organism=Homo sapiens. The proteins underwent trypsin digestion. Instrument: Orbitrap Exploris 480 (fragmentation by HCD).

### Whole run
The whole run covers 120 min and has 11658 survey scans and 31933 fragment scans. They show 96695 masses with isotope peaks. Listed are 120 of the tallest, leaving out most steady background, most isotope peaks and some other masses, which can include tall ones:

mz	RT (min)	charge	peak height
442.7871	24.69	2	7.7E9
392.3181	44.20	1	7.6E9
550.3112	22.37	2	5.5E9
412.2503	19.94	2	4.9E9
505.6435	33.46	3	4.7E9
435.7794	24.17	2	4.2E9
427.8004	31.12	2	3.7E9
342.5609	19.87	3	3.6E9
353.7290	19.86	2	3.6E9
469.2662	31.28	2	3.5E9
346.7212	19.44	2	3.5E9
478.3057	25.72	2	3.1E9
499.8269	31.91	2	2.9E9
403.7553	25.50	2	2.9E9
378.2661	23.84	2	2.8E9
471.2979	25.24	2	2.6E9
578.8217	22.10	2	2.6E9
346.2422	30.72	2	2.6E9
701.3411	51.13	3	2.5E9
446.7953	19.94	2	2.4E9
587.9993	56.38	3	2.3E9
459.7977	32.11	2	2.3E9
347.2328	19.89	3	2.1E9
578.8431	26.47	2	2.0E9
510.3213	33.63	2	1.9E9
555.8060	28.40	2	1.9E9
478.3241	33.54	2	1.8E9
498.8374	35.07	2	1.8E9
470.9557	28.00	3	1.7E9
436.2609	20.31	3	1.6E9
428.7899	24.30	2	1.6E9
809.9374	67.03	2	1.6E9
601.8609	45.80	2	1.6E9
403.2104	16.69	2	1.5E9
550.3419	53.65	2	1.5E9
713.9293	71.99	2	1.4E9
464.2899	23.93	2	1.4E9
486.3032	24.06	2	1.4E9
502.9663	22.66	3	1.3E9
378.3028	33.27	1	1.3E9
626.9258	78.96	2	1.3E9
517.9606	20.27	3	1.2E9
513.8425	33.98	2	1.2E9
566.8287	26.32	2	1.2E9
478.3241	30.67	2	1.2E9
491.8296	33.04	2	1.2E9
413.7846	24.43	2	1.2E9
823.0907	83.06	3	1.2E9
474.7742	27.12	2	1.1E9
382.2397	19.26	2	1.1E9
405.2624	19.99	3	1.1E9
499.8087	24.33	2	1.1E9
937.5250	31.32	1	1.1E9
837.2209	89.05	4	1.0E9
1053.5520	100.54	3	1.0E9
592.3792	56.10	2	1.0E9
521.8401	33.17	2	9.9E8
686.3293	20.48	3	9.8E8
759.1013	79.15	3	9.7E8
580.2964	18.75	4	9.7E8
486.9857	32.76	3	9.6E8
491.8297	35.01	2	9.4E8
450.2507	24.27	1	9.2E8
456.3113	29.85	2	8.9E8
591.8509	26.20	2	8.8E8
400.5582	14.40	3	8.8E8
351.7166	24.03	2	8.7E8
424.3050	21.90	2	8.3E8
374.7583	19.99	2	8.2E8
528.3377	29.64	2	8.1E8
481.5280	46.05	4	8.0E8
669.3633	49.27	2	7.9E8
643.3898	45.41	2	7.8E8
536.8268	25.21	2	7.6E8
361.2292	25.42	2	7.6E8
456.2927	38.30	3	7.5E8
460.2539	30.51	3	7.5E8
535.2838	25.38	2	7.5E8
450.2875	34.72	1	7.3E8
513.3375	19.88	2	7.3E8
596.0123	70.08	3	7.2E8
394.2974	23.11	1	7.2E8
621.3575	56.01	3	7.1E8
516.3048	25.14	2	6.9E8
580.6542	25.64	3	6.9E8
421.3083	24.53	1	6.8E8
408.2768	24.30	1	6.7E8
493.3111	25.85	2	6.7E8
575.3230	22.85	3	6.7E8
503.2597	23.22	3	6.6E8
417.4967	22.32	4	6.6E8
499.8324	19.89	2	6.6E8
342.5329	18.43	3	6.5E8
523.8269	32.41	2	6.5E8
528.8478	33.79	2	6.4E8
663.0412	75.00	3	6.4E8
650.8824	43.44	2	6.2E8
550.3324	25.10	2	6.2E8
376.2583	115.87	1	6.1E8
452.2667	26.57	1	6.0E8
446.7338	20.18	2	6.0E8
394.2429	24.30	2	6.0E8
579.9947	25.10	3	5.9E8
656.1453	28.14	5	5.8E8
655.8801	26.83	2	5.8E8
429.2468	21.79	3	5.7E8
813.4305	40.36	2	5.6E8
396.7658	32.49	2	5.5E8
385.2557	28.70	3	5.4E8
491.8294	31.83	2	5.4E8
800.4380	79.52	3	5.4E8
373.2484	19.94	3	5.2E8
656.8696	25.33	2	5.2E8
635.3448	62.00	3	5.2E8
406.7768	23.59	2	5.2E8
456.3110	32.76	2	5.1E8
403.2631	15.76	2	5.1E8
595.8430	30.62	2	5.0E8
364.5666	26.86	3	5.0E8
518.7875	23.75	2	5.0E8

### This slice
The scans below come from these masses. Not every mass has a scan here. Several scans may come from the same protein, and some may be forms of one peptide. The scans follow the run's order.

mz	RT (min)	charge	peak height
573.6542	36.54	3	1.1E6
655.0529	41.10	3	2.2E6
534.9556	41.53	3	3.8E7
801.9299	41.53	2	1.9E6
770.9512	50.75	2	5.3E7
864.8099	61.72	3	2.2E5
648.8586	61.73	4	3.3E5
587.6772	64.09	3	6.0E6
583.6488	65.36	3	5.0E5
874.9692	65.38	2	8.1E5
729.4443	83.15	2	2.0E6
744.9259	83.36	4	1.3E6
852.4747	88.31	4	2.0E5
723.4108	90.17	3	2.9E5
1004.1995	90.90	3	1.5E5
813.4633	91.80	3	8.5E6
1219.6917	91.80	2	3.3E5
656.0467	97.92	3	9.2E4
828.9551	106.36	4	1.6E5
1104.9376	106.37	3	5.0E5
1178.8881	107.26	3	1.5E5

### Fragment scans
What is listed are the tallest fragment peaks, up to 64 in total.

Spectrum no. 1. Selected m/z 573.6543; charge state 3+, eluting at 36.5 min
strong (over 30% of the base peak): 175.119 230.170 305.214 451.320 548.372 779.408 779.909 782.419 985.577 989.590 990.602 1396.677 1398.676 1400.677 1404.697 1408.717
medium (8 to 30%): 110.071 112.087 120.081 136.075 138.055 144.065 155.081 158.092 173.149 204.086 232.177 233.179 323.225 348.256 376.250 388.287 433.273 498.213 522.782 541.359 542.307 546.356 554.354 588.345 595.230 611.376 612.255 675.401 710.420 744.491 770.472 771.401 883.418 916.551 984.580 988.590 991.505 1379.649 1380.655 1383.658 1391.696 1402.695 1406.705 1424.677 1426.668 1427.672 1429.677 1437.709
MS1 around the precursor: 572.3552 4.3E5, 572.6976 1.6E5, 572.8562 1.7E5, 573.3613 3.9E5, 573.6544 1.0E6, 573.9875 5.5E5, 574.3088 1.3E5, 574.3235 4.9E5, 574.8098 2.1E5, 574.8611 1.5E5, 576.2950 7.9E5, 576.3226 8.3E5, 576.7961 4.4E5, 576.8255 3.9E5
Fragment assignments: y1 +R at 175.119, y3 +YC(+57.02) at 498.213, y4 +N at 612.255, y5^2+ +K(+304.21) at 522.782, b1 +(+304.21)-A at 376.250, b2 +G at 433.273, b3 +L at 546.356, b4 +E at 675.401, b5^2+ +K(+304.21) at 554.354, b6^2+ +N at 611.376, y1-NH3 at 158.092, y4-NH3 at 595.230, a1 at 348.256, imm R-NH3 at 112.087, imm Y at 136.075, tag ion at 305.214
Candidates, best first: {"(+304.21)-AGLEK(+304.21)NYC(+57.02)R": "confident, 99%"}
Protein: Plasminogen (PLG, P00747) (or a close relative)

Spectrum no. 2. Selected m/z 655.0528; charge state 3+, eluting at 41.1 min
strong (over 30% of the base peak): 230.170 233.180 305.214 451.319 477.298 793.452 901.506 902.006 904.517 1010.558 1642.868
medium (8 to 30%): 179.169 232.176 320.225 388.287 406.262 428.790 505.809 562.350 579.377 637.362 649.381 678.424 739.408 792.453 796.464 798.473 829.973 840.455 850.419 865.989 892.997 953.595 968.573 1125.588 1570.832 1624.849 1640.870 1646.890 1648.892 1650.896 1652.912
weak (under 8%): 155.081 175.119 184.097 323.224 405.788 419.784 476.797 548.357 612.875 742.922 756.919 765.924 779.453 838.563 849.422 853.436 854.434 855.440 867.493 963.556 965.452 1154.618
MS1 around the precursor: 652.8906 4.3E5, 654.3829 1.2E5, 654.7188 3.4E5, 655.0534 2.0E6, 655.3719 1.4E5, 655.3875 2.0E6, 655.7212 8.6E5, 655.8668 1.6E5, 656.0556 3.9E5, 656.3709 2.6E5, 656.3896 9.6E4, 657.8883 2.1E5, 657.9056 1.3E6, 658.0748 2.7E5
Fragment assignments: y1 +K(+304.21) at 451.319, y2 +Q at 579.377, y3 +C(+57.02) at 739.408, y4 +T at 840.455, y6 +GI at 1010.558, y7 +N(+0.98) at 1125.588, y8^2+ +K(+304.21) at 779.453, b1 +(+304.21)-T at 406.262, b2 +K(+304.21) at 838.563, b2^2+ at 419.784, b3 +N(+0.98) at 953.595, b3^2+ at 477.298, b4^2+ +G at 505.809, b5^2+ +I at 562.350, b6^2+ +T at 612.875, b8^2+ +C(+57.02)Q at 756.919, prec-NH3^3+ at 649.381, tag ion at 305.214
Candidates, best first: {"(+304.21)-TK(+304.21)N(+0.98)GITC(+57.02)QK(+304.21)": "confident, 99%"}
Protein: Plasminogen (PLG, P00747)

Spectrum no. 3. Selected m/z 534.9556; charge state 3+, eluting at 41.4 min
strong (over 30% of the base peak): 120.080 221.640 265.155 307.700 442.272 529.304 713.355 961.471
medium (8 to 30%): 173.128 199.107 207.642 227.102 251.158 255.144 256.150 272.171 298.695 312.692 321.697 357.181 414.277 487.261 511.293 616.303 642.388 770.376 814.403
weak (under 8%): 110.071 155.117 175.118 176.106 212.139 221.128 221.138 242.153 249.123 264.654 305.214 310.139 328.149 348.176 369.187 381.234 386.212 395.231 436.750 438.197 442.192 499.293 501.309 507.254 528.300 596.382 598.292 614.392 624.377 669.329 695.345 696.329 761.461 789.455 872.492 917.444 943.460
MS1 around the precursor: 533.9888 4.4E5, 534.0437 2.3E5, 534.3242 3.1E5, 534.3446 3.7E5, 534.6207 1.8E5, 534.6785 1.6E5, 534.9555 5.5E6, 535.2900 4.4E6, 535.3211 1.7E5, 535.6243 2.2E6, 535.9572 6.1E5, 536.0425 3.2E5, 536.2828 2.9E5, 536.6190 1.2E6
Fragment assignments: y1 +R at 175.118, y2 +P at 272.171, y3 +N at 386.212, y4 +T at 487.261, y5 +E at 616.303, y6 +P at 713.355, y6^2+ at 357.181, y7 +T at 814.403, y8 +F at 961.471, b1 +(+304.21)-H at 442.272, b1^2+ at 221.640, b2 +S at 529.304, b2^2+ at 265.155, b3 +I at 642.388, b3^2+ at 321.697, b4 +F at 789.455, b4^2+ at 395.231, y2-NH3 at 255.144, y3-NH3 at 369.187, y5-H2O at 598.292, y6-H2O at 695.345, y6-NH3 at 696.329, y6-H2O^2+ at 348.176, y8-H2O at 943.460, b2-H2O at 511.293, b2-H2O^2+ at 256.150, b3-H2O at 624.377, b3-H2O^2+ at 312.692, b5-H2O at 872.492, b5-H2O^2+ at 436.750, a1 at 414.277, a2 at 501.309, a3 at 614.392, a4 at 761.461, internal-TP at 199.107, internal-FT-CO at 221.128, internal-PE at 227.102, internal-FT at 249.123, internal-TPE-H2O at 310.139, internal-TPE at 328.149, internal-PETN at 442.192, imm H at 110.071, imm F at 120.080, tag ion at 305.214
Candidates, best first: {"(+304.21)-HSIFTPETNPR": "confident, 99%"}
Protein: Plasminogen (PLG, P00747)

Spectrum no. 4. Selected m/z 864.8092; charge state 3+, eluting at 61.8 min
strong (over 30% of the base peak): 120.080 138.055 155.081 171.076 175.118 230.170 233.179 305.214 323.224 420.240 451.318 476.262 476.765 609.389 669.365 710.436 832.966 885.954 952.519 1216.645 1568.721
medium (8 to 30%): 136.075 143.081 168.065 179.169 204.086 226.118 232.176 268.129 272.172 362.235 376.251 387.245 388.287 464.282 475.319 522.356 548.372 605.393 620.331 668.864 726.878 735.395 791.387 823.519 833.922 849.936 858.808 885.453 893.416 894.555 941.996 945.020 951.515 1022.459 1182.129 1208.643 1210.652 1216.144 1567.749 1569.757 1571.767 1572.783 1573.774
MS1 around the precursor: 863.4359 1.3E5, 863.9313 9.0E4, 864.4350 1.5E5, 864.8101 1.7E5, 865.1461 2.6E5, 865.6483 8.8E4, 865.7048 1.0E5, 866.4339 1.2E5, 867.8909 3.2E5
Fragment assignments: y1 +K(+304.21) at 451.318, y2 +A at 522.356, y3 +S at 609.389, y4 +T at 710.436, y5 +L at 823.519, y6 +A at 894.555, b1 +(+304.21)-D at 420.240, b5 at 893.416, b6 +E at 1022.459, b9^2+ +K(+304.21)TE(+14.02) at 849.936, b10^2+ +A at 885.453, b11^2+ +L at 941.996, prec-H2O^3+ at 858.808, tag ion at 305.214, b10^2+ 13C at 885.954
Candidates, best first: {"(+304.21)-DSQEEEK(+304.21)TE(+14.02)ALTSAK(+304.21)": "probable, 85%"}
Protein: Gelsolin (GSN, P06396)

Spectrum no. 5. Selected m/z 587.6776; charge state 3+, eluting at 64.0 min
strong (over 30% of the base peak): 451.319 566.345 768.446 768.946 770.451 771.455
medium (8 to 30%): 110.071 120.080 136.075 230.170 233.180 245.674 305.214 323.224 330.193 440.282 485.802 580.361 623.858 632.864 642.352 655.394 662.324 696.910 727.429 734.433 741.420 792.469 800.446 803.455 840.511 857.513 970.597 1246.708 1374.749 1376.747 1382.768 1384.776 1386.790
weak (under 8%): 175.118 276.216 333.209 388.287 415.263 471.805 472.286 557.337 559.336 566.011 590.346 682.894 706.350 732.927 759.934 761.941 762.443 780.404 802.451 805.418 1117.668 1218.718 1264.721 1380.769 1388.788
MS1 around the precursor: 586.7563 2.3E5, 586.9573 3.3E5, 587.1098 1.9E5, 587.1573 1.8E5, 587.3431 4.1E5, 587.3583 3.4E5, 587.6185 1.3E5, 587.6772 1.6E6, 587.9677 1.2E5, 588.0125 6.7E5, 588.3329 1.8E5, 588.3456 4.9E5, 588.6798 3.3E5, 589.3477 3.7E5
Fragment assignments: y1 +K(+304.21) at 451.319, y2 +E at 580.361, y3 +F at 727.429, y4 +L at 840.511, y8^2+ at 655.394, b3-NH3 at 706.350, b4-NH3 at 805.418, b5-CH4SO at 857.513, b6-CH4SO at 970.597, b7-CH4SO at 1117.668, b8-CH4SO at 1246.708, prec-CH4SO^3+ at 566.345, imm F at 120.080, tag ion at 305.214
Candidates, best first: {"(+304.21)-M(+15.99)RDVVLFEK(+304.21)": "confident, 99%"}
Protein: Plasminogen (PLG, P00747) (or a close relative)

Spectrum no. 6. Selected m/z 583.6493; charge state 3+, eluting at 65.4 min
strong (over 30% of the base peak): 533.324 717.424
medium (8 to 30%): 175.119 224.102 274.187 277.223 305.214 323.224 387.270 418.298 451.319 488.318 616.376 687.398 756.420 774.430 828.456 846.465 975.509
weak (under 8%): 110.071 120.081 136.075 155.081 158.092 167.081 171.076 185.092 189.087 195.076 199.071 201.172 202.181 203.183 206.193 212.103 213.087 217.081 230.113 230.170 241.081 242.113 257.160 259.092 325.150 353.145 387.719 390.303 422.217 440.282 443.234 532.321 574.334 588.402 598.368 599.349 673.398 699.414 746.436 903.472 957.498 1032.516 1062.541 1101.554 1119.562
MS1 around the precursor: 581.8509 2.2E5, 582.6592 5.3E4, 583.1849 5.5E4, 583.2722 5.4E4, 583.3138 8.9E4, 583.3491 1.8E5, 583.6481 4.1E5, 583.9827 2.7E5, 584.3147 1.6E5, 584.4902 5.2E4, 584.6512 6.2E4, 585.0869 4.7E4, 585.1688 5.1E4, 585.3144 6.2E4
Fragment assignments: y1 +R at 175.119, y2 +V at 274.187, y3 +L at 387.270, y4 +T at 488.318, y5 +Q at 616.376, y6 +T at 717.424, y7 +E at 846.465, y8 +E at 975.509, y9 +S at 1062.541, y10 +G at 1119.562, b1 +(+304.21)-L at 418.298, b2 +D at 533.324, b4 +PG at 687.398, b5 +S at 774.430, b6 +E at 903.472, b7 +E at 1032.516, y1-NH3 at 158.092, y2-NH3 at 257.160, y5-H2O at 598.368, y5-NH3 at 599.349, y6-H2O at 699.414, y7-H2O at 828.456, y8-H2O at 957.498, y10-H2O at 1101.554, b5-H2O at 756.420, a1 at 390.303, a5 at 746.436, internal-PG at 155.081, internal-DP-CO at 185.092, internal-SE-CO at 189.087, internal-SE-H2O at 199.071, internal-TQ-H2O at 212.103, internal-DP at 213.087, internal-SE at 217.081, internal-PGS-H2O at 224.102, internal-TQ at 230.113, internal-EE-H2O at 241.081, internal-PGS at 242.113, internal-EE at 259.092, tag ion at 305.214
Candidates, best first: {"(+304.21)-LDPGSEETQTLVR": "confident, 99%"}
Protein: Elongation factor 1-gamma (EEF1G, P26641)

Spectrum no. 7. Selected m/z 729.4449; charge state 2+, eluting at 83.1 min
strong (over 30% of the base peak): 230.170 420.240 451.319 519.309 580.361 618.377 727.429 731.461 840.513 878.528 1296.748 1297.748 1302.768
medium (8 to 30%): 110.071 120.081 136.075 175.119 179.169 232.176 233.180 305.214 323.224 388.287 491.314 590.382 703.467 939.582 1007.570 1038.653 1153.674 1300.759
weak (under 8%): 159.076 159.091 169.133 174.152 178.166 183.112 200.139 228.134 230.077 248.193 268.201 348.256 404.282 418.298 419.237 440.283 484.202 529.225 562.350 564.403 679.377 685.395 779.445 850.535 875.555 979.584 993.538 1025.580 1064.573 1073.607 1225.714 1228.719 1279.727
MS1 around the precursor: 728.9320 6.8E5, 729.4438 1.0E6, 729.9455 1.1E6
Against scan 5, this peptide measures about 303.14 Da lighter. The peaks in common include scan 5's y1, y2, y3 and y4.
Fragment assignments: y1 +K(+304.21) at 451.319, y2 +E at 580.361, y3 +F at 727.429, y4 +L at 840.513, y5 +V at 939.582, y6 +V at 1038.653, b1 +(+304.21)-D at 420.240, b2 +V at 519.309, b3 +V at 618.377, b4 +L at 731.461, b5 +F at 878.528, b6 +E at 1007.570, y2-H2O at 562.350, a2 at 491.314, a3 at 590.382, a4 at 703.467, a5 at 850.535, imm F at 120.081, tag ion at 305.214
Candidates, best first: {"(+304.21)-DVVLFEK(+304.21)": "confident, 99%"}
Protein: Plasminogen (PLG, P00747) (or a close relative)

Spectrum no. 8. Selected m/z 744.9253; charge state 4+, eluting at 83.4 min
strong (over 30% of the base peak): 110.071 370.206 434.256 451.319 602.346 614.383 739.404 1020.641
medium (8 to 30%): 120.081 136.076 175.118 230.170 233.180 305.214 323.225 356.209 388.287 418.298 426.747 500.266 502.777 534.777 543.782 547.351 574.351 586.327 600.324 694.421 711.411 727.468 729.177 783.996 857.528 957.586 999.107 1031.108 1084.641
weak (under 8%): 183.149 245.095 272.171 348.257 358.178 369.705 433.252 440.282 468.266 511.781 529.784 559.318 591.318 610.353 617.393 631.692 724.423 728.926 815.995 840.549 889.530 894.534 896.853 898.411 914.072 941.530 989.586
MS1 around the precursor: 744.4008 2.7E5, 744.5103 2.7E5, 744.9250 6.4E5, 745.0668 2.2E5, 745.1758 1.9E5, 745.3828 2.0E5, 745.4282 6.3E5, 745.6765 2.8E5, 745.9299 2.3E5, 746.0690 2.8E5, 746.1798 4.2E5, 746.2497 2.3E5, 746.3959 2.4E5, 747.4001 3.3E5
Fragment assignments: y1 +K(+304.21) at 451.319, y2 +Y at 614.383, y3 +I at 727.468, y4 +I at 840.549, y6 +PM(+15.99) at 1084.641, y9^2+ +GGK(+304.21) at 815.995, y10^2+ +F at 889.530, y12^2+ +SL at 989.586, b1 +(+304.21)-E at 434.256, b3 +PA at 602.346, b4 +H at 739.404, b4^2+ at 370.206, b5^2+ +L at 426.747, b6^2+ +M(+15.99) at 500.266, b7^2+ +S at 543.782, b8^2+ +L at 600.324, b12^3+ at 631.692, y6-CH4SO at 1020.641, y9-CH4SO^2+ at 783.996, y10-CH4SO^2+ at 857.528, y12-CH4SO^2+ at 957.586, b7-H2O^2+ at 534.777, b8-H2O^2+ at 591.318, a3 at 574.351, a4 at 711.411, prec-CH4SO^4+ at 728.926, internal-PM(+15.99) at 245.095, internal-PM(+15.99)I at 358.178, internal-GGK(+304.21) at 547.351, internal-FGGK(+304.21) at 694.421, imm H at 110.071, imm F at 120.081, imm Y at 136.076, tag ion at 305.214, prec-CH4SO^4+ 13C at 729.177
Candidates, best first: {"(+304.21)-EPAHLM(+15.99)SLFGGK(+304.21)PM(+15.99)IIYK(+304.21)": "confident, 99%"}
Protein: Gelsolin (GSN, P06396)

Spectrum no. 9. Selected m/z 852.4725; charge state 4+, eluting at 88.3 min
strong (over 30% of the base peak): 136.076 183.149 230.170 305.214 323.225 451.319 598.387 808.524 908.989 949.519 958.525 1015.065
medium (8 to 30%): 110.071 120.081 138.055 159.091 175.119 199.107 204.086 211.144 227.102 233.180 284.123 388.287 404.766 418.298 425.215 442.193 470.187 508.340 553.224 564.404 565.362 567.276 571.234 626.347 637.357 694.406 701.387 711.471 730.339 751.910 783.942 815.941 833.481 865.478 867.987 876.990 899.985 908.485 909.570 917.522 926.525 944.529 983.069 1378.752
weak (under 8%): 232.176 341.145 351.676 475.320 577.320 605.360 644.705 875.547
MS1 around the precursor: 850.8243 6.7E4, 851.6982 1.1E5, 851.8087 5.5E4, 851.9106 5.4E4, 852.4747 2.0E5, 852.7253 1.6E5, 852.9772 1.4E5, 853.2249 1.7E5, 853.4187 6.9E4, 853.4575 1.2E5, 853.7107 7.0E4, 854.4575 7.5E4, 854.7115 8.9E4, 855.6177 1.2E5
Fragment assignments: nothing assigned
Candidates, best first: unidentified

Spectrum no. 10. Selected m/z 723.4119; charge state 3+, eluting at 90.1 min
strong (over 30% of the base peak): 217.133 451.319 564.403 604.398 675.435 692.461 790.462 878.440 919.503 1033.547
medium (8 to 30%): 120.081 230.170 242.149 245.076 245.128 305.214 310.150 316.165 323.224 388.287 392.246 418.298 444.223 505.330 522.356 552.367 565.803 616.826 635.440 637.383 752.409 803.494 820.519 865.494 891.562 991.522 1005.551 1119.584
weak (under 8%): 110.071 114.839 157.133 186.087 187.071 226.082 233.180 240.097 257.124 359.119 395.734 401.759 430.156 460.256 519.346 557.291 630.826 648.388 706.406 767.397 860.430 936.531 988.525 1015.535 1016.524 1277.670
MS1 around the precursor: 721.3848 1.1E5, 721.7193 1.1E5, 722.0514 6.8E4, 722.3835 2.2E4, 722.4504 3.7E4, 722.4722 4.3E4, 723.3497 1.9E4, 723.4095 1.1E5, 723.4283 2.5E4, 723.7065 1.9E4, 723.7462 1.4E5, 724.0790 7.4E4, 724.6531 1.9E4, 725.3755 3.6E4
Fragment assignments: y1 +K(+304.21) at 451.319, y2 +L at 564.403, y3 +A at 635.440, y4 +G at 692.461, y5 +Q at 820.519, y6 +A at 891.562, b1 +(+304.21)-S at 392.246, b2 +L at 505.330, b3 +V at 604.398, b4 +A at 675.435, b5 +D at 790.462, b6 +E at 919.503, b7 +N at 1033.547, b9 +PF at 1277.670, y5-NH3 at 803.494, b7-H2O at 1015.535, b7-NH3 at 1016.524, a7 at 1005.551, internal-QG at 186.087, internal-AD at 187.071, internal-PF-CO at 217.133, internal-GAL at 242.149, internal-DE at 245.076, internal-PF at 245.128, internal-AQG at 257.124, internal-PFA at 316.165, internal-DEN at 359.119, internal-ADEN at 430.156, internal-PFAQ at 444.223, imm F at 120.081, tag ion at 305.214
Candidates, best first: {"(+304.21)-SLVADENPFAQGALK(+304.21)": "confident, 99%"}
Protein: Gelsolin (GSN, P06396)

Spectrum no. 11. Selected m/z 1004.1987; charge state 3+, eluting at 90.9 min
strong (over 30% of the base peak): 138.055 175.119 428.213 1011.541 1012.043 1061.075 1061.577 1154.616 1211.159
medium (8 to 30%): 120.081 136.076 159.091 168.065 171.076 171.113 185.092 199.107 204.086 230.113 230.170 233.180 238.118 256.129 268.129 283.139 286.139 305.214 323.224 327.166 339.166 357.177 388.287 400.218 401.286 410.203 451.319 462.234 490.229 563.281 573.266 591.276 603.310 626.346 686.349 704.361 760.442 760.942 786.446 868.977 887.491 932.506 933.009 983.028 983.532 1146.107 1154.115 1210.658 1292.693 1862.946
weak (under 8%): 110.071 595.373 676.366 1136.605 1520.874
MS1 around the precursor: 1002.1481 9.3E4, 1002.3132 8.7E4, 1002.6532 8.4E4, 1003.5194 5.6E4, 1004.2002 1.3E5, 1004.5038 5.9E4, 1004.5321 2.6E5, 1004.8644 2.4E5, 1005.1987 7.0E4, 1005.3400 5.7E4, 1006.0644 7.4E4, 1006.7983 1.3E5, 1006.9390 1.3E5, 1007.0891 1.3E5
Fragment assignments: y1 +R at 175.119, y3 +LL at 401.286, y7 at 786.446, y8 +T at 887.491, y11^2+ +AEK(+304.21) at 760.442, y15^2+ at 932.506, y16^2+ +T at 983.028, y17^2+ +G at 1011.541, y18^2+ +V at 1061.075, y19^2+ +W at 1154.115, y20^2+ +L at 1210.658, b2 +TP at 199.107, b3 +S at 286.139, b4 +A at 357.177, b5 +A at 428.213, b6 +Y at 591.276, b7 +L at 704.361, b3-H2O at 268.129, b4-H2O at 339.166, b5-H2O at 410.203, b6-H2O at 573.266, b7-H2O at 686.349, a2 at 171.113, a5 at 400.218, a6 at 563.281, a7 at 676.366, internal-SAA at 230.113, internal-PSA-H2O at 238.118, internal-PSA at 256.129, internal-PSAA at 327.166, internal-PSAAY at 490.229, internal-PSAAYL at 603.310, imm Y at 136.076, imm W at 159.091, tag ion at 305.214, y11^2+ 13C at 760.942, y15^2+ 13C at 933.009, y16^2+ 13C at 983.532, y17^2+ 13C at 1012.043, y18^2+ 13C at 1061.577
Candidates, best first: {"TPSAAYLWVGTGASEAEK(+304.21)TGAQELLR": "confident, 99%"}
Protein: Gelsolin (GSN, P06396)

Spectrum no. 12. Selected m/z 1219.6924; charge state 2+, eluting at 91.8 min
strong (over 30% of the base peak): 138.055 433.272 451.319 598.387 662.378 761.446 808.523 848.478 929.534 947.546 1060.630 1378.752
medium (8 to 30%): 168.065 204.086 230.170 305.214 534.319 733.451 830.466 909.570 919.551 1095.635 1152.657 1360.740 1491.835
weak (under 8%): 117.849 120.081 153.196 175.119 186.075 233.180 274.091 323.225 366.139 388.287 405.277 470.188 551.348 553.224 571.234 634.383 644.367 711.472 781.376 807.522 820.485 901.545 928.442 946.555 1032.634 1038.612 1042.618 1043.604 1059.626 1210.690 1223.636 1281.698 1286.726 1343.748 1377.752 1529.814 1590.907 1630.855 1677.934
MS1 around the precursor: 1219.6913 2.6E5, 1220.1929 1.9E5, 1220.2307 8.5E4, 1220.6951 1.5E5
Fragment assignments: y1 +K(+304.21) at 451.319, y2 +F at 598.387, y3 +L at 711.472, y4 +P at 808.523, y5 +T at 909.570, y6 +E at 1038.612, y7 +G at 1095.635, y8 +G at 1152.657, y9 +E at 1281.698, y10 +P at 1378.752, y11 +L at 1491.835, y12 +V at 1590.907, y13 +S at 1677.934, b1 +(+304.21)-Q at 433.272, b2 +T at 534.319, b3 +Q at 662.378, b4 +V at 761.446, b5 +S at 848.478, b6 +V at 947.546, b7 +L at 1060.630, b9 +PE at 1286.726, b10 +G at 1343.748, b12 +GE at 1529.814, b13 +T at 1630.855, y10-H2O at 1360.740, b3-H2O at 644.367, b5-H2O at 830.466, b6-H2O at 929.534, b7-H2O at 1042.618, b7-NH3 at 1043.604, a1 at 405.277, a3 at 634.383, a4 at 733.451, a5 at 820.485, a6 at 919.551, a7 at 1032.634, prec-H2O^2+ at 1210.690, internal-PEGGE at 470.188, internal-PEGGET at 571.234, imm F at 120.081, tag ion at 305.214
Candidates, best first: {"(+304.21)-QTQVSVLPEGGETPLFK(+304.21)": "confident, 99%"}
Protein: Gelsolin (GSN, P06396)

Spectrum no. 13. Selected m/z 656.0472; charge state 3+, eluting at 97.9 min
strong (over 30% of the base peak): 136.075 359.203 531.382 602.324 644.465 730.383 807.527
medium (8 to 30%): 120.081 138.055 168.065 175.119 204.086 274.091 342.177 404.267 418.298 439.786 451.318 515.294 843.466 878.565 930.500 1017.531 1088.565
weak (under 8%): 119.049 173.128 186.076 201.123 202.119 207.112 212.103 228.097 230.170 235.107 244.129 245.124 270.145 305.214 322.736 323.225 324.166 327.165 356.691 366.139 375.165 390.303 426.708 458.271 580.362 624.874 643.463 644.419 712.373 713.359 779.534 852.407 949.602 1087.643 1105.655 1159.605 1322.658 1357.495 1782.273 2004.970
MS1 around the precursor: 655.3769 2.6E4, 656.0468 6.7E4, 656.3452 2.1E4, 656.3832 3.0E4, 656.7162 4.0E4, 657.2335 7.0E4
Fragment assignments: y1 +R at 175.119, y3 +PS at 359.203, y4 +V at 458.271, y5 +G at 515.294, y6 +S at 602.324, y7 +Q at 730.383, y8 +L at 843.466, y9 +S at 930.500, y10 +S at 1017.531, y11 +A at 1088.565, y12 +A at 1159.605, y13 +Y at 1322.658, b1 +(+304.21)-L at 418.298, b2 +L at 531.382, b3 +I at 644.465, b4 +Y at 807.527, b5 +A at 878.565, b6 +A at 949.602, y2-NH3 at 245.124, y3-NH3 at 342.177, y7-H2O at 712.373, y7-NH3 at 713.359, y7-H2O^2+ at 356.691, b8-H2O at 1105.655, a1 at 390.303, a4 at 779.534, internal-SL-CO at 173.128, internal-SL at 201.123, internal-YA-CO at 207.112, internal-YA at 235.107, internal-SGV at 244.129, imm Y at 136.075, tag ion at 305.214
Candidates, best first: {"(+304.21)-LLIYAASSLQSGVPSR": "confident, 99%"}
Protein: Immunoglobulin kappa variable 1D-12 (IGKV1D-12, P01611) (or a close relative)

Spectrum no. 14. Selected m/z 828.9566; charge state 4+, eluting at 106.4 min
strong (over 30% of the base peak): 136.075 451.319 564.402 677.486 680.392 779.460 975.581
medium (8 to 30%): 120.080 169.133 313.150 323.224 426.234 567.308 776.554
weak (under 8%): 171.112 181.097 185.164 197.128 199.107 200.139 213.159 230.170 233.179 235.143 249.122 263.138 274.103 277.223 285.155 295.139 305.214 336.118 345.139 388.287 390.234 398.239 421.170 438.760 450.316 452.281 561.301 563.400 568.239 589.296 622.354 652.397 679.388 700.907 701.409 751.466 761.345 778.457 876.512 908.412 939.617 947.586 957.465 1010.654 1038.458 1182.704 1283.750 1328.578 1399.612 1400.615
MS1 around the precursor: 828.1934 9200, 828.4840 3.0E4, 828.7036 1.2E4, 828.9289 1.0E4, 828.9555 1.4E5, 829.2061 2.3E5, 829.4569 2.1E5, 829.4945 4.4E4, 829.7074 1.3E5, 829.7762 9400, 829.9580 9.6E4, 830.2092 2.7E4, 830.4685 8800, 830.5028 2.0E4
Fragment assignments: y1 +K(+304.21) at 451.319, y2 +L at 564.402, y3 +I at 677.486, y4 +V at 776.554, y5 +Y at 939.617, y6 +A at 1010.654, y8 +GD at 1182.704, y9 +T at 1283.750, b1 +(+304.21)-F at 452.281, b2 +D at 567.308, b3 +L at 680.392, b4 +V at 779.460, b5 +P at 876.512, b6 +V at 975.581, a3 at 652.397, a4 at 751.466, a6 at 947.586, internal-VP-CO at 169.133, internal-PT-CO at 171.112, internal-PT-H2O at 181.097, internal-LV-CO at 185.164, internal-VP at 197.128, internal-PT at 199.107, internal-LV at 213.159, internal-YV-CO at 235.143, internal-FT at 249.122, internal-YV at 263.138, internal-TGD at 274.103, internal-PTN-H2O at 295.139, internal-PTN at 313.150, internal-YGD at 336.118, internal-TGDA at 345.139, internal-FTGD at 421.170, internal-PTNL at 426.234, internal-PTNLY at 589.296, internal-PVPTNL at 622.354, imm F at 120.080, imm Y at 136.075, tag ion at 305.214
Candidates, best first: {"(+304.21)-FDLVPVPTNLYGDFFTGDAYVILK(+304.21)": "confident, 99%"}
Protein: Gelsolin (GSN, P06396)

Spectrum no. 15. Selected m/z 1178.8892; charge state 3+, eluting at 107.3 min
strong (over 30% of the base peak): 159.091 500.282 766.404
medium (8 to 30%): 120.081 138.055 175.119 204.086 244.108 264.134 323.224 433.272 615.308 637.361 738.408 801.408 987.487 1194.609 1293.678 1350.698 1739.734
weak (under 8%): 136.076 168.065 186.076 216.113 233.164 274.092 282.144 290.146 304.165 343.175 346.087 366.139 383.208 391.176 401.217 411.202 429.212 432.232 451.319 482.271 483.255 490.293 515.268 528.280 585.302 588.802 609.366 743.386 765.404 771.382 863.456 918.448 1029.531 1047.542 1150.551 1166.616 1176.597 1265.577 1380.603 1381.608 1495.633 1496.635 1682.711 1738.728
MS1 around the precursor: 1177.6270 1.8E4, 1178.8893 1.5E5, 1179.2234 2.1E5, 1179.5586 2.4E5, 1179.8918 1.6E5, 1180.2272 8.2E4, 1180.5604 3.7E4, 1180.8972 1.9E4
Fragment assignments: y1 +R at 175.119, y2 +D at 290.146, y4 +PL at 500.282, y5 +D at 615.308, y7 +SV at 801.408, y8 +W at 987.487, y9 +Y at 1150.551, y10 +D at 1265.577, y11 +D at 1380.603, y12 +D at 1495.633, y14 +GW at 1738.728, b1 +(+304.21)-Q at 433.272, b2 +G at 490.293, b3 +F at 637.361, b4 +E at 766.404, b5 +P at 863.456, b7 +PS at 1047.542, b8 +F at 1194.609, b9 +V at 1293.678, b10 +G at 1350.698, y4-H2O at 482.271, y4-NH3 at 483.255, b7-H2O at 1029.531, b8-H2O at 1176.597, a3 at 609.366, a4 at 738.408, a8 at 1166.616, internal-GW-CO at 216.113, internal-GW at 244.108, internal-PPS-H2O at 264.134, internal-PPS at 282.144, internal-FVG at 304.165, internal-VGW at 343.175, internal-DDD at 346.087, internal-GWF at 391.176, internal-PPSF at 429.212, internal-PPSFV at 528.280, internal-PPSFVG at 585.302, imm F at 120.081, imm Y at 136.076, imm W at 159.091, y11 13C at 1381.608, y12 13C at 1496.635, y14 13C at 1739.734
Candidates, best first: {"(+304.21)-QGFEPPSFVGWFLGWDDDYWSVDPLDR": "confident, 99%"}
Protein: Gelsolin (GSN, P06396)

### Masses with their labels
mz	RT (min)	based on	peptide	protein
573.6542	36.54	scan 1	(+304.21)-AGLEK(+304.21)NYC(+57.02)R	PLG (or a close relative)
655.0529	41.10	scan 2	(+304.21)-TK(+304.21)N(+0.98)GITC(+57.02)QK(+304.21)	PLG
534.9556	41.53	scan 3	(+304.21)-HSIFTPETNPR	PLG
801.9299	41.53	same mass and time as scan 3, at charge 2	(+304.21)-HSIFTPETNPR	PLG
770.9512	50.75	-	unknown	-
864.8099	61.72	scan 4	(+304.21)-DSQEEEK(+304.21)TE(+14.02)ALTSAK(+304.21)	GSN
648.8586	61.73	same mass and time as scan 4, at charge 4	(+304.21)-DSQEEEK(+304.21)TE(+14.02)ALTSAK(+304.21)	GSN
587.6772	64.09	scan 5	(+304.21)-M(+15.99)RDVVLFEK(+304.21)	PLG (or a close relative)
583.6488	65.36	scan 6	(+304.21)-LDPGSEETQTLVR	EEF1G
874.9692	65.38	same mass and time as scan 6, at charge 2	(+304.21)-LDPGSEETQTLVR	EEF1G
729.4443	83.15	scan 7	(+304.21)-DVVLFEK(+304.21)	PLG (or a close relative)
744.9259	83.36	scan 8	(+304.21)-EPAHLM(+15.99)SLFGGK(+304.21)PM(+15.99)IIYK(+304.21)	GSN
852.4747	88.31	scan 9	unknown	-
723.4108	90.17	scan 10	(+304.21)-SLVADENPFAQGALK(+304.21)	GSN
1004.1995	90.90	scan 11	TPSAAYLWVGTGASEAEK(+304.21)TGAQELLR	GSN
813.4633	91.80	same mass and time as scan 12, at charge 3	(+304.21)-QTQVSVLPEGGETPLFK(+304.21)	GSN
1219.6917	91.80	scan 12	(+304.21)-QTQVSVLPEGGETPLFK(+304.21)	GSN
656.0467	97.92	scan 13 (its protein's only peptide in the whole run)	(+304.21)-LLIYAASSLQSGVPSR	IGKV1D-12 (or a close relative) (rests on one peptide)
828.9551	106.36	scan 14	(+304.21)-FDLVPVPTNLYGDFFTGDAYVILK(+304.21)	GSN
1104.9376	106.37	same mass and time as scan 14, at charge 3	(+304.21)-FDLVPVPTNLYGDFFTGDAYVILK(+304.21)	GSN
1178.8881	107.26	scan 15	(+304.21)-QGFEPPSFVGWFLGWDDDYWSVDPLDR	GSN

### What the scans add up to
- Scans 1, 2, 3, 5 and 7: 5 peptides of Plasminogen (PLG, P00747). These scans cover residues 88-96, 118-126 and 513-532 of its 810 residues. 3 of the peptides could also come from a close relative.
- Scans 4, 8, 10, 11, 12, 14 and 15: 7 peptides of Gelsolin (GSN, P06396). These scans cover residues 76-99, 313-327, 374-390, 531-548, 598-623, 714-728 and 749-775 of its 782 residues.